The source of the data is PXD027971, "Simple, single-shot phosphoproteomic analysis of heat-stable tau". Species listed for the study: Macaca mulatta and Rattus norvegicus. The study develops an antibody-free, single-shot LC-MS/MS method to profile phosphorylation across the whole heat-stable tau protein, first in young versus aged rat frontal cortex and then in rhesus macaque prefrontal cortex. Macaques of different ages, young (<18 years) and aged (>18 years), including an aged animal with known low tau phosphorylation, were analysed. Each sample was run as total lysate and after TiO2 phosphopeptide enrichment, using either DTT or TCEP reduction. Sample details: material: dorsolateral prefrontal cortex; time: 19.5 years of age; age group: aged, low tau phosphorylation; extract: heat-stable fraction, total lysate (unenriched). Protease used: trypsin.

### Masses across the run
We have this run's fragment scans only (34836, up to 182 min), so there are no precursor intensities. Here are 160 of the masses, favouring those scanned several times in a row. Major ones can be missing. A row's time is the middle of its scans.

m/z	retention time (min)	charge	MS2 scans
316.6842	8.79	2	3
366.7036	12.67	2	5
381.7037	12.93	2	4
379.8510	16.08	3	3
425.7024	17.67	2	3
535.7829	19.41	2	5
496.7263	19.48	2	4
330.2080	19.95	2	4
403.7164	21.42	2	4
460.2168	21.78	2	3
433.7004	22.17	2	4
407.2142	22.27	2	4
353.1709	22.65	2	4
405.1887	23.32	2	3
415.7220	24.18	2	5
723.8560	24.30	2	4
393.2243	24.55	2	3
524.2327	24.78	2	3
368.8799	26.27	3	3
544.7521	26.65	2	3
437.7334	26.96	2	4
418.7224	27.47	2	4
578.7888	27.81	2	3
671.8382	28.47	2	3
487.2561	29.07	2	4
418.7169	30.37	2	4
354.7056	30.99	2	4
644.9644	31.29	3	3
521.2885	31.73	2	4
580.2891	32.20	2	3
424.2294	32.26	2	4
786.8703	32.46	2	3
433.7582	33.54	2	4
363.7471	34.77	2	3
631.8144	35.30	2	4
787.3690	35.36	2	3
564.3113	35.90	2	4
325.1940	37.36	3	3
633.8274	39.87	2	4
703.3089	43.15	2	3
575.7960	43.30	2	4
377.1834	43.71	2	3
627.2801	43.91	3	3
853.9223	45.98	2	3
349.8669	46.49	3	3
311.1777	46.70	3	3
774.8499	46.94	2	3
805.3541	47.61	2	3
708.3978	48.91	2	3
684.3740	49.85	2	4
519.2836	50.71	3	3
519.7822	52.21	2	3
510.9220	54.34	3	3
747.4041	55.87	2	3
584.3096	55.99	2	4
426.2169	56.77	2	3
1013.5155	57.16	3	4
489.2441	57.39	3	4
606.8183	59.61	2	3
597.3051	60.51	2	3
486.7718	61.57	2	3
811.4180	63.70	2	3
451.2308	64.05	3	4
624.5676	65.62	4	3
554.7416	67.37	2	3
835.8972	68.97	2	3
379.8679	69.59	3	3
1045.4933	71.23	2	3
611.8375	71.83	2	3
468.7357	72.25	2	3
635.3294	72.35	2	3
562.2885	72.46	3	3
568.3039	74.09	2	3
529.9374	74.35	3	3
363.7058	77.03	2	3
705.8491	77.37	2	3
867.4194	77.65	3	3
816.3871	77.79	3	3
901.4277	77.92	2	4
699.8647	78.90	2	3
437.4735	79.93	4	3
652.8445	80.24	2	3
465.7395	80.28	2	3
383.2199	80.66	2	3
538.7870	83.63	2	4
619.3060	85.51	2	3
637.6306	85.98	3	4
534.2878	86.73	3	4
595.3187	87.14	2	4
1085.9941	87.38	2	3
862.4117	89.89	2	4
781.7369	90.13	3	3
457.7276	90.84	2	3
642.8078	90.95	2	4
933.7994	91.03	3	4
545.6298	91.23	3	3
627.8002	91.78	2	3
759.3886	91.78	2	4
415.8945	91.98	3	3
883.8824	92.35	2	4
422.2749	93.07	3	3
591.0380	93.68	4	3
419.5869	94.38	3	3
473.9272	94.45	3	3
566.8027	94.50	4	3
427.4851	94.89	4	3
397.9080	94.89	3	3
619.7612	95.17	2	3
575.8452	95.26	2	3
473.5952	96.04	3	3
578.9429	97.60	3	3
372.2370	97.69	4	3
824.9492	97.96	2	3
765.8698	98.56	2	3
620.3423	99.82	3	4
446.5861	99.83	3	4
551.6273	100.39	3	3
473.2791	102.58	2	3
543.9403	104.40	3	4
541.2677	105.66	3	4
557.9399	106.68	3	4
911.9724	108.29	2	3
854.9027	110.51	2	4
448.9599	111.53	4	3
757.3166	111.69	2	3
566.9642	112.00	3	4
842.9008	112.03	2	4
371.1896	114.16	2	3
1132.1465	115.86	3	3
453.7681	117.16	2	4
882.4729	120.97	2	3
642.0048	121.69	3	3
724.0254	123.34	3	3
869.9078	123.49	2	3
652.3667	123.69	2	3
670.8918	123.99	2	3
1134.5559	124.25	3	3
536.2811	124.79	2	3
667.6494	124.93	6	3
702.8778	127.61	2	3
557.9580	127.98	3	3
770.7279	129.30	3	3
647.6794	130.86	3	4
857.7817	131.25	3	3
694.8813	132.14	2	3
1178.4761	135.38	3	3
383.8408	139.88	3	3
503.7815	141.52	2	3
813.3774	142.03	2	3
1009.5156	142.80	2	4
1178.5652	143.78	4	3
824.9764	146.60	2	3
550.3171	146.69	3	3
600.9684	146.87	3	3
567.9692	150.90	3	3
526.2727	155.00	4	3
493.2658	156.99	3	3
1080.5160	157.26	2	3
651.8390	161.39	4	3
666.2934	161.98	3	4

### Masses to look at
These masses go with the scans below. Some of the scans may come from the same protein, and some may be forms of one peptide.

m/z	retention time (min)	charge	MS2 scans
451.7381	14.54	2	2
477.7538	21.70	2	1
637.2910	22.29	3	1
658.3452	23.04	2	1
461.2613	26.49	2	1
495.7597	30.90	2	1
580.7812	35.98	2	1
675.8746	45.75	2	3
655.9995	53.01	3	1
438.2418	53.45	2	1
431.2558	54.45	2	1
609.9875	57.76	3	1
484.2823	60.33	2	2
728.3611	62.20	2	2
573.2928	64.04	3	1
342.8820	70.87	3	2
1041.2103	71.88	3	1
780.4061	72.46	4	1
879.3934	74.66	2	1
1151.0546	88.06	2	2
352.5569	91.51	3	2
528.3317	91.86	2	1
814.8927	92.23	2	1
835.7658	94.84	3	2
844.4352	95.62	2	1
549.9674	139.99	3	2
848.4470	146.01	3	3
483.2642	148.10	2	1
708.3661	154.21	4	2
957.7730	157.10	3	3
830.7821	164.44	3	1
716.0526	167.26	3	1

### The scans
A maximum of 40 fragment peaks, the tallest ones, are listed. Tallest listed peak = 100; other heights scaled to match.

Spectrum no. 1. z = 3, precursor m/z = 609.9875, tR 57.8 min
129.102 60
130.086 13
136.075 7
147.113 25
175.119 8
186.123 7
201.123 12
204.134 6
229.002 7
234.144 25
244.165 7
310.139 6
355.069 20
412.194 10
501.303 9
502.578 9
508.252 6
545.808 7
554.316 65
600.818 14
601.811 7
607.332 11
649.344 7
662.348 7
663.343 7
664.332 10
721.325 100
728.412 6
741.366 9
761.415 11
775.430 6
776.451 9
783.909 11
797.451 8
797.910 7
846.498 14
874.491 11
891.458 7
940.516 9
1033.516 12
Peptide: (pyro)-QSGRPPDPGRPAQPGLSK, probability 0.90
Annotation:
129.102 60 y1-18
130.086 13 y1-17
136.075 7 unknown
147.113 25 y1
175.119 8 unknown
186.123 7 unknown
201.123 12 internal LS
204.134 6 unknown
229.002 7 unknown
234.144 25 y2
244.165 7 unknown
310.139 6 internal PPD
355.069 20 unknown
412.194 10 b4
501.303 9 y5
502.578 9 unknown
508.252 6 unknown
545.808 7 y11-17^2+
554.316 65 y11^2+
600.818 14 unknown
601.811 7 unknown
607.332 11 internal PGRPAQ
649.344 7 unknown
662.348 7 unknown
663.343 7 unknown
664.332 10 b13^2+
721.325 100 b7
728.412 6 unknown
741.366 9 b15^2+
761.415 11 unknown
775.430 6 unknown
776.451 9 unknown
783.909 11 unknown
797.451 8 y8
797.910 7 b16^2+
846.498 14 unknown
874.491 11 unknown
891.458 7 unknown
940.516 9 unknown
1033.516 12 unknown

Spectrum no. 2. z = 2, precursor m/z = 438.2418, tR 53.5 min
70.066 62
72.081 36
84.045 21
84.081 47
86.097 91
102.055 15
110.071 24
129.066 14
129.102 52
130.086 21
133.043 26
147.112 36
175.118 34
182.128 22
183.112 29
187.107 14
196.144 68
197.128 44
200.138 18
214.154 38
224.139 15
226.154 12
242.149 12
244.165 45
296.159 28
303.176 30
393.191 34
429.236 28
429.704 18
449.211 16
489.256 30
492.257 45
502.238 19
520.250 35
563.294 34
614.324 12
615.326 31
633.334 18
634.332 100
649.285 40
Peptide: QIAAVMSR, probability 0.99
Annotation:
70.066 62 unknown
72.081 36 V immonium
84.045 21 Q-17 immonium
84.081 47 unknown
86.097 91 L/I immonium
102.055 15 unknown
110.071 24 unknown
129.066 14 unknown
129.102 52 unknown
130.086 21 unknown
133.043 26 unknown
147.112 36 unknown
175.118 34 y1
182.128 22 unknown
183.112 29 unknown
187.107 14 unknown
196.144 68 unknown
197.128 44 unknown
200.138 18 unknown
214.154 38 a2
224.139 15 b2-18
226.154 12 unknown
242.149 12 b2
244.165 45 unknown
296.159 28 b3-17
303.176 30 unknown
393.191 34 y3
429.236 28 parent-18^2+
429.704 18 unknown
449.211 16 unknown
489.256 30 unknown
492.257 45 y4
502.238 19 unknown
520.250 35 unknown
563.294 34 y5
614.324 12 unknown
615.326 31 unknown
633.334 18 unknown
634.332 100 y6
649.285 40 unknown

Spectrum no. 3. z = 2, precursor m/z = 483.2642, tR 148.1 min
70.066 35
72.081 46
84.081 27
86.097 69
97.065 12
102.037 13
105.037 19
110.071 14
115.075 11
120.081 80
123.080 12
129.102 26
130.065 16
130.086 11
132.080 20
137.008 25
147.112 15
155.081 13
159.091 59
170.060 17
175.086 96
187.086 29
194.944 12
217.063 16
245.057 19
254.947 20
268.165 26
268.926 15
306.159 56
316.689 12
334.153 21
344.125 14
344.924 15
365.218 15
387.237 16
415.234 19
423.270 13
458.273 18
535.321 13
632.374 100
Peptide: WFDTRIK, probability 0.50; else something unlisted, probability 0.50
Annotation:
70.066 35 unknown
72.081 46 unknown
84.081 27 K-17 immonium
86.097 69 L/I immonium
97.065 12 unknown
102.037 13 unknown
105.037 19 unknown
110.071 14 unknown
115.075 11 unknown
120.081 80 F immonium
123.080 12 unknown
129.102 26 y1-18
130.065 16 unknown
130.086 11 y1-17
132.080 20 unknown
137.008 25 unknown
147.112 15 y1
155.081 13 unknown
159.091 59 W immonium
170.060 17 unknown
175.086 96 unknown
187.086 29 unknown
194.944 12 unknown
217.063 16 unknown
245.057 19 unknown
254.947 20 unknown
268.165 26 unknown
268.926 15 unknown
306.159 56 a2
316.689 12 y5^2+
334.153 21 b2
344.125 14 unknown
344.924 15 unknown
365.218 15 unknown
387.237 16 unknown
415.234 19 unknown
423.270 13 unknown
458.273 18 unknown
535.321 13 unknown
632.374 100 y5

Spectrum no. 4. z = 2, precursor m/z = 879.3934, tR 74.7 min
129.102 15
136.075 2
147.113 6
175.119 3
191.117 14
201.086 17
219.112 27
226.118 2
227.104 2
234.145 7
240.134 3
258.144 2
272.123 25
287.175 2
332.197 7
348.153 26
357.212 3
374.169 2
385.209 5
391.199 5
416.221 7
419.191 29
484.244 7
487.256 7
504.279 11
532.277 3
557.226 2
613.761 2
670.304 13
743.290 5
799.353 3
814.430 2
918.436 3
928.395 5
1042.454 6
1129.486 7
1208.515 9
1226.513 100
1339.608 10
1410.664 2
Peptide: FAEALPSNEEGESYSK, probability 0.99
Annotation:
129.102 15 y1-18
136.075 2 Y immonium
147.113 6 y1
175.119 3 unknown
191.117 14 a2
201.086 17 internal AE
219.112 27 b2
226.118 2 unknown
227.104 2 unknown
234.145 7 y2
240.134 3 unknown
258.144 2 unknown
272.123 25 internal AEA
287.175 2 unknown
332.197 7 unknown
348.153 26 b3
357.212 3 unknown
374.169 2 unknown
385.209 5 internal AEAL
391.199 5 a4
416.221 7 unknown
419.191 29 b4
484.244 7 y4
487.256 7 unknown
504.279 11 a5
532.277 3 b5
557.226 2 unknown
613.761 2 y11^2+
670.304 13 y6
743.290 5 unknown
799.353 3 y7
814.430 2 unknown
918.436 3 unknown
928.395 5 y8
1042.454 6 unknown
1129.486 7 y10
1208.515 9 y11-18
1226.513 100 y11
1339.608 10 y12
1410.664 2 y13

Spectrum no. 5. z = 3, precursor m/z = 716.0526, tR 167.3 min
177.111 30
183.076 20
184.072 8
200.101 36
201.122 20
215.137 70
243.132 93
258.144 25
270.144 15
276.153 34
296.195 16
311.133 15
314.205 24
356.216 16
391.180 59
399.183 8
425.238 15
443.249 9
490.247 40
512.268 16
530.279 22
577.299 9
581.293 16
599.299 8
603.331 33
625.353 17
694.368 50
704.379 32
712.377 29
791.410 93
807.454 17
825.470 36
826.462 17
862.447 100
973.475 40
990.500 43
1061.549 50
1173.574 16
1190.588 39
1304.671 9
Peptide: LESTVLSILEAQASTLVDEK, probability 0.99
Annotation:
177.111 30 unknown
183.076 20 unknown
184.072 8 unknown
200.101 36 internal AQ
201.122 20 internal TV
215.137 70 a2
243.132 93 b2
258.144 25 y2-18
270.144 15 unknown
276.153 34 y2
296.195 16 internal TVL-18
311.133 15 unknown
314.205 24 internal TVL
356.216 16 internal ILE
391.180 59 y3
399.183 8 unknown
425.238 15 unknown
443.249 9 internal SILE
490.247 40 y4
512.268 16 b5-18
530.279 22 b5
577.299 9 unknown
581.293 16 unknown
599.299 8 unknown
603.331 33 y5
625.353 17 b6-18
694.368 50 unknown
704.379 32 y6
712.377 29 b7-18
791.410 93 y7
807.454 17 unknown
825.470 36 b8-18
826.462 17 unknown
862.447 100 y8
973.475 40 y9-17
990.500 43 y9
1061.549 50 y10
1173.574 16 unknown
1190.588 39 y11
1304.671 9 unknown

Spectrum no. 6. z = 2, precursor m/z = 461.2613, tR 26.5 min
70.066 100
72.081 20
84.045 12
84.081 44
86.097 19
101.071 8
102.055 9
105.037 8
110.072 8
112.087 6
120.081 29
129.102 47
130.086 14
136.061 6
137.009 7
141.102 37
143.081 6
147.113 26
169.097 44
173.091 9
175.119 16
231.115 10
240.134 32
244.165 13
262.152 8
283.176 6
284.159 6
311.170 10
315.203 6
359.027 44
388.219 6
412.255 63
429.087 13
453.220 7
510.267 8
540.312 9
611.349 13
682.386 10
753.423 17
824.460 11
Peptide: PAAAAGAPPAK, probability 0.99
Annotation:
70.066 100 P immonium
72.081 20 unknown
84.045 12 unknown
84.081 44 K-17 immonium
86.097 19 unknown
101.071 8 unknown
102.055 9 unknown
105.037 8 unknown
110.072 8 unknown
112.087 6 unknown
120.081 29 unknown
129.102 47 y1-18
130.086 14 y1-17
136.061 6 unknown
137.009 7 unknown
141.102 37 a2
143.081 6 internal AA
147.113 26 y1
169.097 44 b2
173.091 9 unknown
175.119 16 unknown
231.115 10 unknown
240.134 32 b3
244.165 13 unknown
262.152 8 unknown
283.176 6 a4
284.159 6 unknown
311.170 10 b4
315.203 6 y3
359.027 44 unknown
388.219 6 unknown
412.255 63 y4
429.087 13 unknown
453.220 7 unknown
510.267 8 b7
540.312 9 y6
611.349 13 y7
682.386 10 y8
753.423 17 y9
824.460 11 y10

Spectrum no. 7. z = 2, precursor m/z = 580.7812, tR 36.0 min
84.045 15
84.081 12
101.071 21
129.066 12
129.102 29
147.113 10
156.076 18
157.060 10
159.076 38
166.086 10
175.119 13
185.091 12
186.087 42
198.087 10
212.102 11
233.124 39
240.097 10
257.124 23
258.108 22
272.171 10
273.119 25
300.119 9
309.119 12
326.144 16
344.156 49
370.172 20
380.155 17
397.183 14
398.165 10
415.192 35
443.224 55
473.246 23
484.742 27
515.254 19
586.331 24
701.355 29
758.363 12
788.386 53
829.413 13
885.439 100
Peptide: SSTPSDINSPR, probability 0.99
Annotation:
84.045 15 unknown
84.081 12 unknown
101.071 21 unknown
129.066 12 unknown
129.102 29 unknown
147.113 10 unknown
156.076 18 unknown
157.060 10 b2-18
159.076 38 unknown
166.086 10 unknown
175.119 13 y1
185.091 12 unknown
186.087 42 unknown
198.087 10 unknown
212.102 11 unknown
233.124 39 unknown
240.097 10 unknown
257.124 23 unknown
258.108 22 b3-18
272.171 10 y2
273.119 25 unknown
300.119 9 internal PSD
309.119 12 unknown
326.144 16 unknown
344.156 49 unknown
370.172 20 unknown
380.155 17 unknown
397.183 14 unknown
398.165 10 unknown
415.192 35 unknown
443.224 55 y8^2+
473.246 23 y4
484.742 27 y9-18^2+
515.254 19 unknown
586.331 24 y5
701.355 29 y6
758.363 12 unknown
788.386 53 y7
829.413 13 unknown
885.439 100 y8

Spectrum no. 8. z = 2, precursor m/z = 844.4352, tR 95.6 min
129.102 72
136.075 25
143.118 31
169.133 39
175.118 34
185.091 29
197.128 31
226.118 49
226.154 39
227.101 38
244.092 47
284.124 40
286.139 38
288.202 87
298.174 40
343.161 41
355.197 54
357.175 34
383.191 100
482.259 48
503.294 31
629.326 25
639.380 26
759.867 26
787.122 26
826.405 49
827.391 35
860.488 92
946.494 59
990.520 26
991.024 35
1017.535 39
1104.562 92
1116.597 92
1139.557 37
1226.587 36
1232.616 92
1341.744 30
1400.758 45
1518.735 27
Peptide: IDGAVQSASQEVTNLR, probability 0.99
Annotation:
129.102 72 unknown
136.075 25 unknown
143.118 31 unknown
169.133 39 unknown
175.118 34 y1
185.091 29 unknown
197.128 31 unknown
226.118 49 unknown
226.154 39 unknown
227.101 38 unknown
244.092 47 internal DGA
284.124 40 unknown
286.139 38 b3
288.202 87 y2
298.174 40 unknown
343.161 41 internal DGAV
355.197 54 unknown
357.175 34 b4
383.191 100 unknown
482.259 48 unknown
503.294 31 y4
629.326 25 unknown
639.380 26 unknown
759.867 26 unknown
787.122 26 unknown
826.405 49 unknown
827.391 35 unknown
860.488 92 unknown
946.494 59 y8
990.520 26 unknown
991.024 35 unknown
1017.535 39 y9
1104.562 92 y10
1116.597 92 unknown
1139.557 37 unknown
1226.587 36 unknown
1232.616 92 y11
1341.744 30 unknown
1400.758 45 unknown
1518.735 27 unknown

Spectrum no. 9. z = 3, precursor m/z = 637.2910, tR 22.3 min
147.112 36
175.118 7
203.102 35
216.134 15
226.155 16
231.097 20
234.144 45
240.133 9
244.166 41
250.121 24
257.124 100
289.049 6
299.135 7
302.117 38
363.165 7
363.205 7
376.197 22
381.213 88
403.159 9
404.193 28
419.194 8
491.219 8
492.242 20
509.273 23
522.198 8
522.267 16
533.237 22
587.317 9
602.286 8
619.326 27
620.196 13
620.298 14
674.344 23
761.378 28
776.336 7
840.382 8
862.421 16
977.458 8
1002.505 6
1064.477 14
Peptide: TEKEDDKSDTSSSQQPK, probability 0.99
Annotation:
147.112 36 y1
175.118 7 unknown
203.102 35 a2
216.134 15 unknown
226.155 16 y2-18
231.097 20 b2
234.144 45 unknown
240.133 9 unknown
244.166 41 y2
250.121 24 unknown
257.124 100 unknown
289.049 6 unknown
299.135 7 unknown
302.117 38 unknown
363.165 7 unknown
363.205 7 unknown
376.197 22 unknown
381.213 88 unknown
403.159 9 unknown
404.193 28 unknown
419.194 8 unknown
491.219 8 unknown
492.242 20 unknown
509.273 23 unknown
522.198 8 unknown
522.267 16 unknown
533.237 22 unknown
587.317 9 y5
602.286 8 unknown
619.326 27 unknown
620.196 13 unknown
620.298 14 unknown
674.344 23 y6
761.378 28 y7
776.336 7 y14^2+
840.382 8 y15^2+
862.421 16 y8
977.458 8 y9
1002.505 6 unknown
1064.477 14 y10

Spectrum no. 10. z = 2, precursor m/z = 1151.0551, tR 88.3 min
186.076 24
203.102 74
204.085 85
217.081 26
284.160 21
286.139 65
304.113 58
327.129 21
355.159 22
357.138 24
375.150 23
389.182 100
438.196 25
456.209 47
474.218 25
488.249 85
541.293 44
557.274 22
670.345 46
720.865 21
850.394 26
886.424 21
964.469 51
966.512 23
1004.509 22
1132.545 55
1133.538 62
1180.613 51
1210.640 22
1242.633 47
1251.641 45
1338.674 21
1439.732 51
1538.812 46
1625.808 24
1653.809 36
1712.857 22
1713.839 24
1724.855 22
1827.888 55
Peptide: VGESTPVSEKPVSAAVDASASESP, probability 0.90
Annotation:
186.076 24 unknown
203.102 74 y2
204.085 85 unknown
217.081 26 unknown
284.160 21 internal PVS
286.139 65 b3
304.113 58 internal SES
327.129 21 unknown
355.159 22 b4-18
357.138 24 unknown
375.150 23 internal GEST
389.182 100 unknown
438.196 25 unknown
456.209 47 b5-18
474.218 25 b5
488.249 85 unknown
541.293 44 internal PVSEK
557.274 22 unknown
670.345 46 b7
720.865 21 unknown
850.394 26 unknown
886.424 21 b9
964.469 51 unknown
966.512 23 unknown
1004.509 22 unknown
1132.545 55 unknown
1133.538 62 unknown
1180.613 51 unknown
1210.640 22 b12
1242.633 47 unknown
1251.641 45 unknown
1338.674 21 unknown
1439.732 51 b15
1538.812 46 b16
1625.808 24 unknown
1653.809 36 b17
1712.857 22 y18-18
1713.839 24 y18-17
1724.855 22 b18
1827.888 55 y19

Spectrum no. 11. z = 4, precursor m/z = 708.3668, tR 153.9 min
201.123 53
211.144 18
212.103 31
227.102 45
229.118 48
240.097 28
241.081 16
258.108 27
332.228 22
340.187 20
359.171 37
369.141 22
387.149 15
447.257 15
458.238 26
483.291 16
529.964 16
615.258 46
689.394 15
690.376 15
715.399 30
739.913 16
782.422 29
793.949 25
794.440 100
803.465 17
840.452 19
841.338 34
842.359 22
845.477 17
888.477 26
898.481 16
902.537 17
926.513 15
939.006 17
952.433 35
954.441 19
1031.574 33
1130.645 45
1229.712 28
Peptide: VEEQEPELTSTPNFVVEVIKN(deam)DGKK, probability 0.95
Annotation:
201.123 53 a2
211.144 18 unknown
212.103 31 internal PN
227.102 45 internal EP
229.118 48 b2
240.097 28 internal EQ-18
241.081 16 unknown
258.108 27 internal EQ
332.228 22 y3
340.187 20 internal PEL
359.171 37 internal PNF
369.141 22 internal EEQ-18
387.149 15 internal EEQ
447.257 15 y4
458.238 26 internal PNFV
483.291 16 unknown
529.964 16 y14^3+
615.258 46 b5
689.394 15 unknown
690.376 15 y6
715.399 30 unknown
739.913 16 unknown
782.422 29 y21^3+
793.949 25 unknown
794.440 100 y14^2+
803.465 17 y7
840.452 19 unknown
841.338 34 unknown
842.359 22 unknown
845.477 17 unknown
888.477 26 y16^2+
898.481 16 unknown
902.537 17 y8
926.513 15 unknown
939.006 17 y17^2+
952.433 35 unknown
954.441 19 b8
1031.574 33 y9
1130.645 45 y10
1229.712 28 y11

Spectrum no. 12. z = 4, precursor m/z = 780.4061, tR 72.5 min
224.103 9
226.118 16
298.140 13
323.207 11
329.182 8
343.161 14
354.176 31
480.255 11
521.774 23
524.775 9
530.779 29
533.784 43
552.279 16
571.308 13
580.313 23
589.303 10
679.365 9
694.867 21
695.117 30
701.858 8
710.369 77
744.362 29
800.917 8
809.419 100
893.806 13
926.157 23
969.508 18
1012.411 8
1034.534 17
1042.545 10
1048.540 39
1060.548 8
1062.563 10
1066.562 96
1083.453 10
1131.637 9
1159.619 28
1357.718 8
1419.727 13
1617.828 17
Peptide: GSPTPPGPRPTAGQTVPTPQQPPKPQEQSR, probability 0.90
Annotation:
224.103 9 b3-18
226.118 16 internal PQ
298.140 13 unknown
323.207 11 internal PPK
329.182 8 internal QTV
343.161 14 b4
354.176 31 internal PQQ
480.255 11 unknown
521.774 23 unknown
524.775 9 y9-18^2+
530.779 29 unknown
533.784 43 y9^2+
552.279 16 internal PTPQQ
571.308 13 unknown
580.313 23 unknown
589.303 10 y10-17^2+
679.365 9 unknown
694.867 21 unknown
695.117 30 unknown
701.858 8 b15^2+
710.369 77 y12^2+
744.362 29 y6
800.917 8 unknown
809.419 100 y14^2+
893.806 13 y25^3+
926.157 23 y26^3+
969.508 18 y8
1012.411 8 unknown
1034.534 17 unknown
1042.545 10 unknown
1048.540 39 unknown
1060.548 8 unknown
1062.563 10 unknown
1066.562 96 y9
1083.453 10 unknown
1131.637 9 unknown
1159.619 28 unknown
1357.718 8 unknown
1419.727 13 y12
1617.828 17 y14

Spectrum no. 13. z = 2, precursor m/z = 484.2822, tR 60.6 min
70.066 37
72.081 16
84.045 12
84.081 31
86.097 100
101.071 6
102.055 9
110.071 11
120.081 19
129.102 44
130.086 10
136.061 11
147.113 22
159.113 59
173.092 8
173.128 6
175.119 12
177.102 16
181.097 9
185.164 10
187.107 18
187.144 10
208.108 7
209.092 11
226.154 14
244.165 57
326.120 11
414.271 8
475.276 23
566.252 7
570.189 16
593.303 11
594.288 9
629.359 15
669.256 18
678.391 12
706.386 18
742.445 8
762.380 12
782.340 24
Peptide: QPLSQGLPK, probability 0.99
Annotation:
70.066 37 P immonium
72.081 16 unknown
84.045 12 Q-17 immonium
84.081 31 K-17 immonium
86.097 100 L/I immonium
101.071 6 a1
102.055 9 unknown
110.071 11 unknown
120.081 19 unknown
129.102 44 y1-18
130.086 10 y1-17
136.061 11 unknown
147.113 22 y1
159.113 59 unknown
173.092 8 unknown
173.128 6 unknown
175.119 12 unknown
177.102 16 unknown
181.097 9 unknown
185.164 10 unknown
187.107 18 unknown
187.144 10 unknown
208.108 7 b2-18
209.092 11 b2-17
226.154 14 y2-18
244.165 57 y2
326.120 11 unknown
414.271 8 y4
475.276 23 parent-18^2+
566.252 7 unknown
570.189 16 unknown
593.303 11 b6-18
594.288 9 b6-17
629.359 15 y6
669.256 18 unknown
678.391 12 unknown
706.386 18 b7-18
742.445 8 y7
762.380 12 unknown
782.340 24 unknown

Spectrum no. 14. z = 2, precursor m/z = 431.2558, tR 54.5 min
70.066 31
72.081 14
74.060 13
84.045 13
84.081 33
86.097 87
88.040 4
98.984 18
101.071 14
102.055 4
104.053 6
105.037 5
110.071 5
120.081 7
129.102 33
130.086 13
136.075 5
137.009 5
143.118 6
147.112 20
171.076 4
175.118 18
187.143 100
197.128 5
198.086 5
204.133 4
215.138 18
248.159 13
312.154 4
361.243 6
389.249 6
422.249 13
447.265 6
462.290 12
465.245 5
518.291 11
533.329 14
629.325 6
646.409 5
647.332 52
Peptide: QSLATLTK, probability 0.99
Annotation:
70.066 31 unknown
72.081 14 unknown
74.060 13 T immonium
84.045 13 Q-17 immonium
84.081 33 K-17 immonium
86.097 87 L/I immonium
88.040 4 unknown
98.984 18 unknown
101.071 14 a1
102.055 4 unknown
104.053 6 unknown
105.037 5 unknown
110.071 5 unknown
120.081 7 unknown
129.102 33 y1-18
130.086 13 y1-17
136.075 5 unknown
137.009 5 unknown
143.118 6 unknown
147.112 20 y1
171.076 4 unknown
175.118 18 unknown
187.143 100 unknown
197.128 5 unknown
198.086 5 b2-18
204.133 4 unknown
215.138 18 unknown
248.159 13 y2
312.154 4 b3-17
361.243 6 y3
389.249 6 unknown
422.249 13 parent-18^2+
447.265 6 unknown
462.290 12 y4
465.245 5 unknown
518.291 11 unknown
533.329 14 y5
629.325 6 unknown
646.409 5 y6
647.332 52 unknown

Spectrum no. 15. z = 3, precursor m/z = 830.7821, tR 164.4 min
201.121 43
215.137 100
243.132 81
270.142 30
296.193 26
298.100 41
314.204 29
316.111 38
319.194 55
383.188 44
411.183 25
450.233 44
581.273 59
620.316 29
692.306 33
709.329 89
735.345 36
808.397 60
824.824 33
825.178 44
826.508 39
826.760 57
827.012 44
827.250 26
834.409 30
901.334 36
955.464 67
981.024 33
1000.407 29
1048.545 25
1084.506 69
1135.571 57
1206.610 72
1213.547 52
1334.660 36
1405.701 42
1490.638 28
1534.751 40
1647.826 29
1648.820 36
Against scan 5, the neutral mass is about 344.19 Da heavier. The peaks in common include that scan's b2. Shifted by that mass: that scan's y6 to 1048.545 (y9 here), y8 to 1206.610 (y11 here), y9 to 1334.660 (y12 here), y11 to 1534.751 (y14 here).
Peptide: LESTVLSILEAQASTLVDEKSEK, probability 0.90
Annotation:
201.121 43 unknown
215.137 100 a2
243.132 81 b2
270.142 30 unknown
296.193 26 internal TVL-18
298.100 41 unknown
314.204 29 internal TVL
316.111 38 unknown
319.194 55 unknown
383.188 44 unknown
411.183 25 unknown
450.233 44 unknown
581.273 59 unknown
620.316 29 y5
692.306 33 unknown
709.329 89 unknown
735.345 36 y6
808.397 60 unknown
824.824 33 unknown
825.178 44 unknown
826.508 39 unknown
826.760 57 unknown
827.012 44 unknown
827.250 26 unknown
834.409 30 y7
901.334 36 unknown
955.464 67 unknown
981.024 33 y18^2+
1000.407 29 unknown
1048.545 25 y9
1084.506 69 unknown
1135.571 57 y10
1206.610 72 y11
1213.547 52 unknown
1334.660 36 y12
1405.701 42 y13
1490.638 28 unknown
1534.751 40 y14
1647.826 29 y15
1648.820 36 y15 13C

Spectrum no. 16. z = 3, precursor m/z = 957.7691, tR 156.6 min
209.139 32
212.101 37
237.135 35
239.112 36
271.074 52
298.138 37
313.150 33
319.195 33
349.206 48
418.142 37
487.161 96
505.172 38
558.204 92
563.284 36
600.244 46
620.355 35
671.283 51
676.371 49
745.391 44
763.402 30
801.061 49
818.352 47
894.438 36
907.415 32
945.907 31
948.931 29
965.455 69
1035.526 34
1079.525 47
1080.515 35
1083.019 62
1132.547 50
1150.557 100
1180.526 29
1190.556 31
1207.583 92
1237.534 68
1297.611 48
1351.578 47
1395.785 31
Peptide: HTGPGILSMANAGPNTNGS(ph)QFFIC(cam)TAK, probability 0.55; else HTGPGILSMANAGPNT(ph)NGSQFFIC(cam)TAK, probability 0.15; else something unlisted, probability 0.30
Annotation (best match):
209.139 32 unknown
212.101 37 internal GPG
237.135 35 unknown
239.112 36 b2
271.074 52 unknown
298.138 37 unknown
313.150 33 internal PNT
319.195 33 y3
349.206 48 unknown
418.142 37 unknown
487.161 96 unknown
505.172 38 unknown
558.204 92 unknown
563.284 36 b6
600.244 46 unknown
620.355 35 unknown
671.283 51 unknown
676.371 49 b7
745.391 44 b8-18
763.402 30 b8
801.061 49 unknown
818.352 47 unknown
894.438 36 b9
907.415 32 unknown
945.907 31 unknown
948.931 29 unknown
965.455 69 unknown
1035.526 34 unknown
1079.525 47 b11
1080.515 35 unknown
1083.019 62 unknown
1132.547 50 b12-18
1150.557 100 b12
1180.526 29 unknown
1190.556 31 b13-17
1207.583 92 b13
1237.534 68 unknown
1297.611 48 unknown
1351.578 47 unknown
1395.785 31 unknown

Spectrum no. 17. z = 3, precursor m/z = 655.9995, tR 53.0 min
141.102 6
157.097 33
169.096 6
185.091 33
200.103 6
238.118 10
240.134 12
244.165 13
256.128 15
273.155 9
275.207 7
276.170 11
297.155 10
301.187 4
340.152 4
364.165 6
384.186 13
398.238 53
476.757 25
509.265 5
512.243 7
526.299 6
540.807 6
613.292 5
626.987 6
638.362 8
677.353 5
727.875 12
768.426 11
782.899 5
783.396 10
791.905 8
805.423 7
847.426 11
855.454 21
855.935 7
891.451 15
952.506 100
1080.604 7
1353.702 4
Peptide: SPAQQTGSEKPSLEQPGPK, probability 0.99
Annotation:
141.102 6 internal PA-28
157.097 33 a2
169.096 6 internal PA
185.091 33 b2
200.103 6 internal AQ
238.118 10 b3-18
240.134 12 unknown
244.165 13 y2
256.128 15 b3
273.155 9 unknown
275.207 7 unknown
276.170 11 unknown
297.155 10 internal PAQ
301.187 4 y3
340.152 4 unknown
364.165 6 unknown
384.186 13 b4
398.238 53 y4
476.757 25 y9^2+
509.265 5 y5-17
512.243 7 b5
526.299 6 y5
540.807 6 y10^2+
613.292 5 b6
626.987 6 y18^3+
638.362 8 unknown
677.353 5 y13^2+
727.875 12 y14^2+
768.426 11 y7
782.899 5 y15-18^2+
783.396 10 y15-17^2+
791.905 8 y15^2+
805.423 7 unknown
847.426 11 y16-17^2+
855.454 21 y8
855.935 7 y16^2+
891.451 15 y17^2+
952.506 100 y9
1080.604 7 y10
1353.702 4 y13

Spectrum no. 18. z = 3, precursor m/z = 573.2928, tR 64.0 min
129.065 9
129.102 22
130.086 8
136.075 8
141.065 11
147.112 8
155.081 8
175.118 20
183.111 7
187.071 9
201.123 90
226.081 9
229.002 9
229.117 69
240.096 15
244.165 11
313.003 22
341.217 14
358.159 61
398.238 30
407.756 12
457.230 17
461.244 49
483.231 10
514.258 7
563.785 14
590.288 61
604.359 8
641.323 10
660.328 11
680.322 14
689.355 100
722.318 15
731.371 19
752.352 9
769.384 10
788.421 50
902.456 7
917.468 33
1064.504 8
Peptide: QQGPGRDPLQQDGPPK, probability 0.90
Annotation:
129.065 9 unknown
129.102 22 y1-18
130.086 8 y1-17
136.075 8 unknown
141.065 11 unknown
147.112 8 y1
155.081 8 unknown
175.118 20 unknown
183.111 7 unknown
187.071 9 unknown
201.123 90 unknown
226.081 9 unknown
229.002 9 unknown
229.117 69 unknown
240.096 15 b2-17
244.165 11 y2
313.003 22 unknown
341.217 14 y3
358.159 61 unknown
398.238 30 y4
407.756 12 unknown
457.230 17 unknown
461.244 49 unknown
483.231 10 unknown
514.258 7 unknown
563.785 14 unknown
590.288 61 unknown
604.359 8 unknown
641.323 10 y6
660.328 11 unknown
680.322 14 b13-18^2+
689.355 100 unknown
722.318 15 b7-17
731.371 19 y14^2+
752.352 9 y7-17
769.384 10 y7
788.421 50 unknown
902.456 7 unknown
917.468 33 unknown
1064.504 8 unknown

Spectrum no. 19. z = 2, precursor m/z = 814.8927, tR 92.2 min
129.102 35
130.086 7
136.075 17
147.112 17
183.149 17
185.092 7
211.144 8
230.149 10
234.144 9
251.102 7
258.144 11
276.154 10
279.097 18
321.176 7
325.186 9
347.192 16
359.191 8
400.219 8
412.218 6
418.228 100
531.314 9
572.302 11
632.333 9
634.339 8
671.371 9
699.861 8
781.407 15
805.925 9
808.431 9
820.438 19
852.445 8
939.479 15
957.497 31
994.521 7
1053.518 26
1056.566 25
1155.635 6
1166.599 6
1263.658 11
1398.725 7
Peptide: YDSPINSASYIPSSK, probability 0.99
Annotation:
129.102 35 y1-18
130.086 7 y1-17
136.075 17 Y immonium
147.112 17 y1
183.149 17 internal PI-28
185.092 7 internal SP
211.144 8 internal PI
230.149 10 unknown
234.144 9 y2
251.102 7 a2
258.144 11 unknown
276.154 10 unknown
279.097 18 b2
321.176 7 y3
325.186 9 internal PIN
347.192 16 unknown
359.191 8 unknown
400.219 8 y4-18
412.218 6 internal SPIN
418.228 100 y4
531.314 9 y5
572.302 11 unknown
632.333 9 y12^2+
634.339 8 unknown
671.371 9 unknown
699.861 8 unknown
781.407 15 y7
805.925 9 unknown
808.431 9 unknown
820.438 19 unknown
852.445 8 y8
939.479 15 y9
957.497 31 unknown
994.521 7 unknown
1053.518 26 y10
1056.566 25 unknown
1155.635 6 unknown
1166.599 6 y11
1263.658 11 y12
1398.725 7 unknown
Looks chimeric with: TKENVVHSVTSVAEK (2+), giving 230.149 is b2 | 276.154 is y2 | 347.192 is y3 | 359.191 is b3 | 572.302 is b5 | 634.339 is y6 | 671.371 is b6 | 808.431 is b7 | 820.438 is y8 | 957.497 is y9 | 1056.566 is y10 | 1155.635 is y11 | 1398.725 is y13

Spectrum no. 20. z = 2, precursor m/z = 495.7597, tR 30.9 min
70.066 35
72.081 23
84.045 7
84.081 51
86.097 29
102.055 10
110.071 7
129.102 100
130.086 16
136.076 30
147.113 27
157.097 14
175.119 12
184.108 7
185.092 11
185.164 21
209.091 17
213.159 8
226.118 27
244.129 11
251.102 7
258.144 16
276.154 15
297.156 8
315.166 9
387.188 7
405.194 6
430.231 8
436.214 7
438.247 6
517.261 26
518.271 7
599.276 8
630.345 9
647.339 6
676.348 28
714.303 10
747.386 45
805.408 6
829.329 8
Peptide: DKASALEEK, probability 0.99
Annotation:
70.066 35 unknown
72.081 23 unknown
84.045 7 E-18 immonium
84.081 51 K-17 immonium
86.097 29 L/I immonium
102.055 10 E immonium
110.071 7 unknown
129.102 100 y1-18
130.086 16 y1-17
136.076 30 unknown
147.113 27 y1
157.097 14 unknown
175.119 12 unknown
184.108 7 unknown
185.092 11 unknown
185.164 21 unknown
209.091 17 unknown
213.159 8 unknown
226.118 27 b2-18
244.129 11 b2
251.102 7 unknown
258.144 16 y2-18
276.154 15 y2
297.156 8 b3-18
315.166 9 b3
387.188 7 y3-18
405.194 6 y3
430.231 8 unknown
436.214 7 unknown
438.247 6 y8^2+
517.261 26 unknown
518.271 7 unknown
599.276 8 unknown
630.345 9 unknown
647.339 6 unknown
676.348 28 y6
714.303 10 unknown
747.386 45 y7
805.408 6 unknown
829.329 8 unknown

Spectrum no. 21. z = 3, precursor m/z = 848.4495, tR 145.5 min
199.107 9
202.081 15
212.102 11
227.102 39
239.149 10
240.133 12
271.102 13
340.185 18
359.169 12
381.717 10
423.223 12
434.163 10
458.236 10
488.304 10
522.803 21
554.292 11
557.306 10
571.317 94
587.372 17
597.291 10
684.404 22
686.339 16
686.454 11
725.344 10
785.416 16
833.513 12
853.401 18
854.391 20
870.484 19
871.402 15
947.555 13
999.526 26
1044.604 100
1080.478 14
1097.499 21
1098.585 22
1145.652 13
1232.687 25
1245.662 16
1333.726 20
Peptide: QKVEEQEPELTSTPNFVVEVIK, probability 0.99
Annotation:
199.107 9 internal TP
202.081 15 unknown
212.102 11 internal PN
227.102 39 internal EP
239.149 10 b2-18
240.133 12 b2-17
271.102 13 unknown
340.185 18 internal PEL
359.169 12 internal PNF
381.717 10 unknown
423.223 12 unknown
434.163 10 unknown
458.236 10 internal PNFV
488.304 10 y4
522.803 21 y9^2+
554.292 11 unknown
557.306 10 internal PNFVV
571.317 94 unknown
587.372 17 y5
597.291 10 b5-17
684.404 22 unknown
686.339 16 unknown
686.454 11 y6
725.344 10 b6-17
785.416 16 unknown
833.513 12 y7
853.401 18 b7-18
854.391 20 b7-17
870.484 19 unknown
871.402 15 b7
947.555 13 y8
999.526 26 unknown
1044.604 100 y9
1080.478 14 b9-17
1097.499 21 b9
1098.585 22 unknown
1145.652 13 y10
1232.687 25 y11
1245.662 16 unknown
1333.726 20 y12

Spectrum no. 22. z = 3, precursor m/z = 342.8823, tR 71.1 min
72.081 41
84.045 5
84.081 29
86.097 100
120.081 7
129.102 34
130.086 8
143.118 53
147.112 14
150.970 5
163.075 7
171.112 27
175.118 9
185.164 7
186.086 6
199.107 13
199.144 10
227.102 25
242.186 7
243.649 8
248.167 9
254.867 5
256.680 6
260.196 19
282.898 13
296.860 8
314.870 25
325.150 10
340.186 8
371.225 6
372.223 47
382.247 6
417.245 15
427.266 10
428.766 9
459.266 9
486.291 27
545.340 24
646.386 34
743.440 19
Peptide: AVLPTKLER, probability 0.99
Annotation:
72.081 41 V immonium
84.045 5 E-18 immonium
84.081 29 K-17 immonium
86.097 100 L/I immonium
120.081 7 unknown
129.102 34 unknown
130.086 8 unknown
143.118 53 a2
147.112 14 unknown
150.970 5 unknown
163.075 7 unknown
171.112 27 b2
175.118 9 y1
185.164 7 unknown
186.086 6 unknown
199.107 13 internal PT
199.144 10 unknown
227.102 25 unknown
242.186 7 internal KL
243.649 8 unknown
248.167 9 unknown
254.867 5 unknown
256.680 6 unknown
260.196 19 unknown
282.898 13 unknown
296.860 8 unknown
314.870 25 unknown
325.150 10 unknown
340.186 8 unknown
371.225 6 internal KLE
372.223 47 y6^2+
382.247 6 unknown
417.245 15 y3
427.266 10 unknown
428.766 9 y7^2+
459.266 9 unknown
486.291 27 unknown
545.340 24 y4
646.386 34 y5
743.440 19 y6

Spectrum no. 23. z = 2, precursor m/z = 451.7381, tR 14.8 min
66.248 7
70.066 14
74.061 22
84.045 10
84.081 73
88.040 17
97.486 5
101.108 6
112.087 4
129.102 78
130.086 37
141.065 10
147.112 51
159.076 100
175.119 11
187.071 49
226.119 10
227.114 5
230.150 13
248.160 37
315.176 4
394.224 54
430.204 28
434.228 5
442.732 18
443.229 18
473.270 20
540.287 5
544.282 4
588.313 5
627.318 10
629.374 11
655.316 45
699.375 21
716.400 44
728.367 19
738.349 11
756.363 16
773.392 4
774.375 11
Peptide: DASRPQTK, probability 0.99
Annotation:
66.248 7 unknown
70.066 14 P immonium
74.061 22 T immonium
84.045 10 Q-17 immonium
84.081 73 K-17 immonium
88.040 17 a1
97.486 5 unknown
101.108 6 K immonium
112.087 4 R-17 immonium
129.102 78 y1-18
130.086 37 y1-17
141.065 10 unknown
147.112 51 y1
159.076 100 a2
175.119 11 unknown
187.071 49 b2
226.119 10 internal PQ
227.114 5 unknown
230.150 13 y2-18
248.160 37 y2
315.176 4 internal ASR
394.224 54 y7^2+
430.204 28 b4
434.228 5 unknown
442.732 18 parent-18^2+
443.229 18 parent-17^2+
473.270 20 y4
540.287 5 unknown
544.282 4 unknown
588.313 5 unknown
627.318 10 a6
629.374 11 y5
655.316 45 b6
699.375 21 y6-17
716.400 44 y6
728.367 19 a7
738.349 11 b7-18
756.363 16 b7
773.392 4 unknown
774.375 11 unknown

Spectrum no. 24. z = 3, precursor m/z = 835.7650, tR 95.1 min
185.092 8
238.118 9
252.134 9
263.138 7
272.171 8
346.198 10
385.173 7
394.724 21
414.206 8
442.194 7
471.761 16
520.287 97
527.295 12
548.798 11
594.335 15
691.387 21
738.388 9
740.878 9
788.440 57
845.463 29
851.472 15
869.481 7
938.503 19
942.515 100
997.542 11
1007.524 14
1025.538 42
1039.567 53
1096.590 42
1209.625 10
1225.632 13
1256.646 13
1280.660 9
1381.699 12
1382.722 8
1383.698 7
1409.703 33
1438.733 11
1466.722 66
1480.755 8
Peptide: AADRLPNLSSPSAEGPPGPPPGPAPR, probability 0.99
Annotation:
185.092 8 internal SP
238.118 9 unknown
252.134 9 internal GPP
263.138 7 unknown
272.171 8 y2
346.198 10 y7^2+
385.173 7 internal PSAE
394.724 21 y8^2+
414.206 8 b4
442.194 7 internal PSAEG
471.761 16 y10^2+
520.287 97 y11^2+
527.295 12 b5
548.798 11 y12^2+
594.335 15 y6
691.387 21 y7
738.388 9 b7
740.878 9 y16^2+
788.440 57 y8
845.463 29 y9
851.472 15 b8
869.481 7 unknown
938.503 19 b9
942.515 100 y10
997.542 11 a10
1007.524 14 b10-18
1025.538 42 b10
1039.567 53 y11
1096.590 42 y12
1209.625 10 b12
1225.632 13 y13
1256.646 13 unknown
1280.660 9 b13
1381.699 12 a14
1382.722 8 unknown
1383.698 7 y15
1409.703 33 b14
1438.733 11 a15
1466.722 66 b15
1480.755 8 y16

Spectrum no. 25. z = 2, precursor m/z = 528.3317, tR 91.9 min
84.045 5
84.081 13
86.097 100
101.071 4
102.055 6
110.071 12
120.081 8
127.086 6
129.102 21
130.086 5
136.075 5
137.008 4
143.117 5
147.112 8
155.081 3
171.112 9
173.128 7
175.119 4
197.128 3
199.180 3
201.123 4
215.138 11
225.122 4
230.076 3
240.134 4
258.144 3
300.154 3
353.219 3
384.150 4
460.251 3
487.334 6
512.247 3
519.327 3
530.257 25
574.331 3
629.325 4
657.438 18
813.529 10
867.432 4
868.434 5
Peptide: ELGVGIALRK, probability 0.85; else ELGVGLALRK, probability 0.10
Annotation (best match):
84.045 5 E-18 immonium
84.081 13 K-17 immonium
86.097 100 L/I immonium
101.071 4 unknown
102.055 6 a1
110.071 12 unknown
120.081 8 unknown
127.086 6 unknown
129.102 21 y1-18
130.086 5 y1-17
136.075 5 unknown
137.008 4 unknown
143.117 5 internal LG-28
147.112 8 y1
155.081 3 unknown
171.112 9 internal LG
173.128 7 unknown
175.119 4 unknown
197.128 3 unknown
199.180 3 unknown
201.123 4 unknown
215.138 11 a2
225.122 4 b2-18
230.076 3 unknown
240.134 4 unknown
258.144 3 unknown
300.154 3 b3
353.219 3 unknown
384.150 4 unknown
460.251 3 unknown
487.334 6 y4
512.247 3 unknown
519.327 3 parent-18^2+
530.257 25 unknown
574.331 3 unknown
629.325 4 unknown
657.438 18 y6
813.529 10 y8
867.432 4 unknown
868.434 5 unknown

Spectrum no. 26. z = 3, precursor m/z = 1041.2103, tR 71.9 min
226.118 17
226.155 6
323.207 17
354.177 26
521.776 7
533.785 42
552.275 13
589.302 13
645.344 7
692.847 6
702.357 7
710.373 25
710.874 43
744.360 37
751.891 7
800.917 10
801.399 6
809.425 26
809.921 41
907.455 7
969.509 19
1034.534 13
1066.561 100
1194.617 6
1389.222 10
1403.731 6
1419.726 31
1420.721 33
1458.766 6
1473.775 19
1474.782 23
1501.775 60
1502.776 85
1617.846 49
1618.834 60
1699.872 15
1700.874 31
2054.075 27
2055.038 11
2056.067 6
Peptide: GSPTPPGPRPTAGQTVPTPQQPPKPQEQSR isolated at M+3, probability 0.60; else something unlisted, probability 0.40
Annotation:
226.118 17 internal PQ
226.155 6 internal PK
323.207 17 internal PPK
354.177 26 internal PQQ
521.776 7 unknown
533.785 42 y9^2+
552.275 13 internal PTPQQ
589.302 13 y10-17^2+
645.344 7 unknown
692.847 6 b15-18^2+
702.357 7 unknown
710.373 25 y12^2+
710.874 43 y12^2+ 13C
744.360 37 y6
751.891 7 y13-18^2+
800.917 10 unknown
801.399 6 unknown
809.425 26 y14^2+
809.921 41 y14^2+ 13C
907.455 7 unknown
969.509 19 y8
1034.534 13 parent-17^3+
1066.561 100 y9
1194.617 6 y10
1389.222 10 unknown
1403.731 6 unknown
1419.726 31 y12
1420.721 33 b28-17^2+
1458.766 6 unknown
1473.775 19 a16
1474.782 23 a16 13C
1501.775 60 b16
1502.776 85 y13-18
1617.846 49 y14
1618.834 60 unknown
1699.872 15 b18
1700.874 31 b18 13C
2054.075 27 unknown
2055.038 11 unknown
2056.067 6 y19-18

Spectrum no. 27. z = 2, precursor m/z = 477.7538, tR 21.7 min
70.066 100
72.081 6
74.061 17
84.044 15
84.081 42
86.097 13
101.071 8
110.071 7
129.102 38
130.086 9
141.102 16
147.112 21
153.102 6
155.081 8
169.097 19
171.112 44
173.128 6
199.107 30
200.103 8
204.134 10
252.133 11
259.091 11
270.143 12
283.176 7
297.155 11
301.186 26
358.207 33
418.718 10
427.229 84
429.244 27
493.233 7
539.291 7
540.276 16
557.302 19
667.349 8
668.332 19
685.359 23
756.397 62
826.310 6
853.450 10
Peptide: TPAQQAGPGK, probability 0.99
Annotation:
70.066 100 P immonium
72.081 6 unknown
74.061 17 a1
84.044 15 Q-17 immonium
84.081 42 K-17 immonium
86.097 13 unknown
101.071 8 Q immonium
110.071 7 unknown
129.102 38 y1-18
130.086 9 y1-17
141.102 16 internal PA-28
147.112 21 y1
153.102 6 unknown
155.081 8 internal GP
169.097 19 internal PA
171.112 44 a2
173.128 6 unknown
199.107 30 b2
200.103 8 internal AQ
204.134 10 y2
252.133 11 b3-18
259.091 11 unknown
270.143 12 b3
283.176 7 y3-18
297.155 11 internal PAQ
301.186 26 y3
358.207 33 y4
418.718 10 y9-17^2+
427.229 84 y9^2+
429.244 27 y5
493.233 7 unknown
539.291 7 unknown
540.276 16 y6-17
557.302 19 y6
667.349 8 unknown
668.332 19 y7-17
685.359 23 y7
756.397 62 y8
826.310 6 unknown
853.450 10 y9

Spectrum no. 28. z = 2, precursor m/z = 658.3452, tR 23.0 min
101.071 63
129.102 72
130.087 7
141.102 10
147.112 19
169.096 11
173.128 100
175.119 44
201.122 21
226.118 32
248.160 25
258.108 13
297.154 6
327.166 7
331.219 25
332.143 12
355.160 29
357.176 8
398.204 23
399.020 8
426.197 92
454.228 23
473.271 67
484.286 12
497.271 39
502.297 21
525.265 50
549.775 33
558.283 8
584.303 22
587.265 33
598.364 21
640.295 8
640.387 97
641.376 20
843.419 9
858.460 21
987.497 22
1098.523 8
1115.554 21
Peptide: TVQEEKQPQTK, probability 0.99
Annotation:
101.071 63 Q immonium
129.102 72 y1-18
130.087 7 y1-17
141.102 10 unknown
147.112 19 y1
169.096 11 unknown
173.128 100 a2
175.119 44 unknown
201.122 21 b2
226.118 32 unknown
248.160 25 y2
258.108 13 unknown
297.154 6 unknown
327.166 7 internal PQT
331.219 25 unknown
332.143 12 unknown
355.160 29 unknown
357.176 8 internal VQE
398.204 23 unknown
399.020 8 unknown
426.197 92 unknown
454.228 23 unknown
473.271 67 y4
484.286 12 unknown
497.271 39 unknown
502.297 21 unknown
525.265 50 unknown
549.775 33 y9-17^2+
558.283 8 y9^2+
584.303 22 y5-17
587.265 33 b5
598.364 21 unknown
640.295 8 unknown
640.387 97 unknown
641.376 20 unknown
843.419 9 b7
858.460 21 y7
987.497 22 y8
1098.523 8 y9-17
1115.554 21 y9

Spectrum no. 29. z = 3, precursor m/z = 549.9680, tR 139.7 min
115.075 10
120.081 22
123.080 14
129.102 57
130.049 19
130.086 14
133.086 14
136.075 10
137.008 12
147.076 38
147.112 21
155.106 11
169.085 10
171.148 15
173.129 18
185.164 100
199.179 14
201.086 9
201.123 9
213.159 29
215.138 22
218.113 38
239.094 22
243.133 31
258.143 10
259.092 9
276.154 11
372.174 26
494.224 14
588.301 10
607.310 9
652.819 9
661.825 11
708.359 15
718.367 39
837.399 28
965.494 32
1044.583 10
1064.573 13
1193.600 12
Peptide: VILEEVKETLSMEK, probability 0.99
Annotation:
115.075 10 unknown
120.081 22 unknown
123.080 14 unknown
129.102 57 y1-18
130.049 19 unknown
130.086 14 y1-17
133.086 14 unknown
136.075 10 unknown
137.008 12 unknown
147.076 38 unknown
147.112 21 y1
155.106 11 unknown
169.085 10 unknown
171.148 15 unknown
173.129 18 internal LS-28
185.164 100 a2
199.179 14 unknown
201.086 9 unknown
201.123 9 internal LS
213.159 29 b2
215.138 22 internal TL
218.113 38 unknown
239.094 22 unknown
243.133 31 internal LE
258.143 10 y2-18
259.092 9 internal EE
276.154 11 y2
372.174 26 internal LEE
494.224 14 y4
588.301 10 y10-18^2+
607.310 9 y5
652.819 9 y11-18^2+
661.825 11 y11^2+
708.359 15 y6
718.367 39 y12^2+
837.399 28 y7
965.494 32 y8
1044.583 10 unknown
1064.573 13 y9
1193.600 12 y10

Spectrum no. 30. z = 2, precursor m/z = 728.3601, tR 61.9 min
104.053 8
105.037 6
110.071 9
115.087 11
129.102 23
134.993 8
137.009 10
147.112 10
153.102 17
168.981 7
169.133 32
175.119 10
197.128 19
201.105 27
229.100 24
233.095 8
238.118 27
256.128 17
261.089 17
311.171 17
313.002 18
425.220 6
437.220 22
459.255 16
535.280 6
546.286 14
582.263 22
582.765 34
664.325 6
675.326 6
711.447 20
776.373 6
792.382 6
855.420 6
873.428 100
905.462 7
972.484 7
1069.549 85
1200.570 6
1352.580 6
Peptide: ASPMPVPTESPSQK, probability 0.99
Annotation:
104.053 8 M immonium
105.037 6 unknown
110.071 9 unknown
115.087 11 unknown
129.102 23 y1-18
134.993 8 unknown
137.009 10 unknown
147.112 10 y1
153.102 17 unknown
168.981 7 unknown
169.133 32 internal PV-28
175.119 10 unknown
197.128 19 internal PV
201.105 27 internal PM-28
229.100 24 internal PM
233.095 8 unknown
238.118 27 b3-18
256.128 17 b3
261.089 17 unknown
311.171 17 unknown
313.002 18 unknown
425.220 6 internal PMPV
437.220 22 y8^2+
459.255 16 y4
535.280 6 y10^2+
546.286 14 y5
582.263 22 unknown
582.765 34 unknown
664.325 6 unknown
675.326 6 y6
711.447 20 unknown
776.373 6 y7
792.382 6 unknown
855.420 6 y8-18
873.428 100 y8
905.462 7 unknown
972.484 7 y9
1069.549 85 y10
1200.570 6 y11
1352.580 6 unknown

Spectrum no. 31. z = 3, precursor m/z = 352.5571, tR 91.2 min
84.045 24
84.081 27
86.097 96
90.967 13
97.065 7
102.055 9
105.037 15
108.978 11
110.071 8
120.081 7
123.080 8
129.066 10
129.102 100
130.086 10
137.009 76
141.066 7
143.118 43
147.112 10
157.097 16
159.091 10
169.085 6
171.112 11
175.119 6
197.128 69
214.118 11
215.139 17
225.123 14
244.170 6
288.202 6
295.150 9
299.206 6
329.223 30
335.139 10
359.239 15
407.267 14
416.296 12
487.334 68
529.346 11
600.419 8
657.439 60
The same neutral mass as scan 25, at another charge. Recurring here: that scan's y1, y4 and y6.
Peptide: ELGVGIALRK, probability 0.85; else ELGVGLALRK, probability 0.10
Annotation (best match):
84.045 24 E-18 immonium
84.081 27 K-17 immonium
86.097 96 L/I immonium
90.967 13 unknown
97.065 7 unknown
102.055 9 a1
105.037 15 unknown
108.978 11 unknown
110.071 8 unknown
120.081 7 unknown
123.080 8 unknown
129.066 10 unknown
129.102 100 y1-18
130.086 10 y1-17
137.009 76 unknown
141.066 7 unknown
143.118 43 unknown
147.112 10 y1
157.097 16 unknown
159.091 10 unknown
169.085 6 unknown
171.112 11 unknown
175.119 6 unknown
197.128 69 unknown
214.118 11 internal GVG
215.139 17 a2
225.123 14 b2-18
244.170 6 y4^2+
288.202 6 unknown
295.150 9 unknown
299.206 6 unknown
329.223 30 y6^2+
335.139 10 unknown
359.239 15 unknown
407.267 14 y8^2+
416.296 12 y3
487.334 68 y4
529.346 11 unknown
600.419 8 y5
657.439 60 y6

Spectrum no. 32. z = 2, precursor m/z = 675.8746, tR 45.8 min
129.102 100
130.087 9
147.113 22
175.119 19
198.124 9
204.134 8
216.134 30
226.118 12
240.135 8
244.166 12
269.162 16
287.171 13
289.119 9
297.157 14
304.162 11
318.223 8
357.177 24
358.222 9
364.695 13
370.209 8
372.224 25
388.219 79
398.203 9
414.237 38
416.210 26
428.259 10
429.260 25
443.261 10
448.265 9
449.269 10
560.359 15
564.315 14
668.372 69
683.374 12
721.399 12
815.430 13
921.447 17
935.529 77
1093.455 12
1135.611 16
Peptide: SKAEPAVPQAPQK, probability 0.99
Annotation:
129.102 100 y1-18
130.087 9 y1-17
147.113 22 y1
175.119 19 unknown
198.124 9 b2-18
204.134 8 unknown
216.134 30 b2
226.118 12 internal PQ
240.135 8 unknown
244.166 12 unknown
269.162 16 b3-18
287.171 13 b3
289.119 9 unknown
297.157 14 internal PQA
304.162 11 unknown
318.223 8 unknown
357.177 24 unknown
358.222 9 unknown
364.695 13 unknown
370.209 8 unknown
372.224 25 y3
388.219 79 a4
398.203 9 b4-18
414.237 38 unknown
416.210 26 b4
428.259 10 unknown
429.260 25 unknown
443.261 10 y4
448.265 9 unknown
449.269 10 unknown
560.359 15 unknown
564.315 14 internal PAVPQA
668.372 69 y6
683.374 12 b7
721.399 12 unknown
815.430 13 unknown
921.447 17 unknown
935.529 77 y9
1093.455 12 unknown
1135.611 16 y11

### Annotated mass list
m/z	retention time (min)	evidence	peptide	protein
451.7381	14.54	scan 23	DASRPQTK	PCLO
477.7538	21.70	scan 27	TPAQQAGPGK	PCLO
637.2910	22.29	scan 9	TEKEDDKSDTSSSQQPK	PCLO
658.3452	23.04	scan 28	TVQEEKQPQTK	PCLO
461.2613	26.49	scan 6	PAAAAGAPPAK	MYL6B
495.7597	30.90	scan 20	DKASALEEK	PCLO
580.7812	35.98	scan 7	SSTPSDINSPR	KAZN
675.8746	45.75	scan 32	SKAEPAVPQAPQK	MYL6B
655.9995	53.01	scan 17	SPAQQTGSEKPSLEQPGPK	PCLO
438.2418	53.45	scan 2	QIAAVMSR	PCLO
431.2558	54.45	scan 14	QSLATLTK	KAZN
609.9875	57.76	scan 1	(pyro)-QSGRPPDPGRPAQPGLSK	PCLO
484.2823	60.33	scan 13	QPLSQGLPK	PCLO
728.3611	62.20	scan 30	ASPMPVPTESPSQK	PCLO
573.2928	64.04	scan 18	QQGPGRDPLQQDGPPK	PCLO
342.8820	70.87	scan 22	AVLPTKLER	PCLO
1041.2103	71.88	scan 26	GSPTPPGPRPTAGQTVPTPQQPPKPQEQSR isolated at M+3 (uncertain)	PCLO, if the peptide is right
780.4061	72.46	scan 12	GSPTPPGPRPTAGQTVPTPQQPPKPQEQSR	PCLO
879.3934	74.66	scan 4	FAEALPSNEEGESYSK	PENK
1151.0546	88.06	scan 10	VGESTPVSEKPVSAAVDASASESP	PDZ GRASP-type domain-containing protein (G7N8A5)
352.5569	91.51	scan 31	ELGVGIALRK	FABP5
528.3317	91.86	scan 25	ELGVGIALRK	FABP5
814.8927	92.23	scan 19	YDSPINSASYIPSSK	ABLIM1
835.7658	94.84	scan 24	AADRLPNLSSPSAEGPPGPPPGPAPR	TOM1
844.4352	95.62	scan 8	IDGAVQSASQEVTNLR	KAZN
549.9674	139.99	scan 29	VILEEVKETLSMEK	PCLO
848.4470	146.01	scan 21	QKVEEQEPELTSTPNFVVEVIK	C1QBP
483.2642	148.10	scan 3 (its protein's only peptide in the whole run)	WFDTRIK (only a guess)	DCAF6, if the peptide is right (rests on one peptide)
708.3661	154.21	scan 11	VEEQEPELTSTPNFVVEVIKN(deam)DGKK	C1QBP
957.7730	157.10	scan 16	HTGPGILSMANAGPNTNGS(ph)QFFIC(cam)TAK (uncertain)	PPIA, if the peptide is right
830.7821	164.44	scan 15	LESTVLSILEAQASTLVDEKSEK	PCLO
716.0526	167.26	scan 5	LESTVLSILEAQASTLVDEK	PCLO

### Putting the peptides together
- Scans 1, 2, 5, 9, 12, 13, 15, 17, 18, 20, 22, 23, 27, 28, 29 and 30: 16 peptides of Protein piccolo (PCLO, F7HKA9). These scans cover residues 55-62, 95-112, 222-237, 277-284, 371-389, 439-448, 558-566, 852-881, 1021-1029, 1112-1125, 1149-1162, 1181-1189, 1262-1272, 1317-1333 and 1390-1412 of its 5181 residues. Scan 26 may belong here too.
- Scans 6 and 32: 2 peptides of Myosin light chain 6B (MYL6B, A0A1D5QK52). These scans cover residues 24-47 of its 209 residues.
- Scans 7, 8 and 14: 3 peptides of Kazrin (KAZN, F6UZD0). These scans cover residues 12-27, 245-252 and 331-341 of its 773 residues.
- Scans 11 and 21: 2 peptides of Complement component 1 Q subcomponent-binding protein, mitochondrial (C1QBP, H9FZ32). These scans cover residues 153-179 of its 281 residues.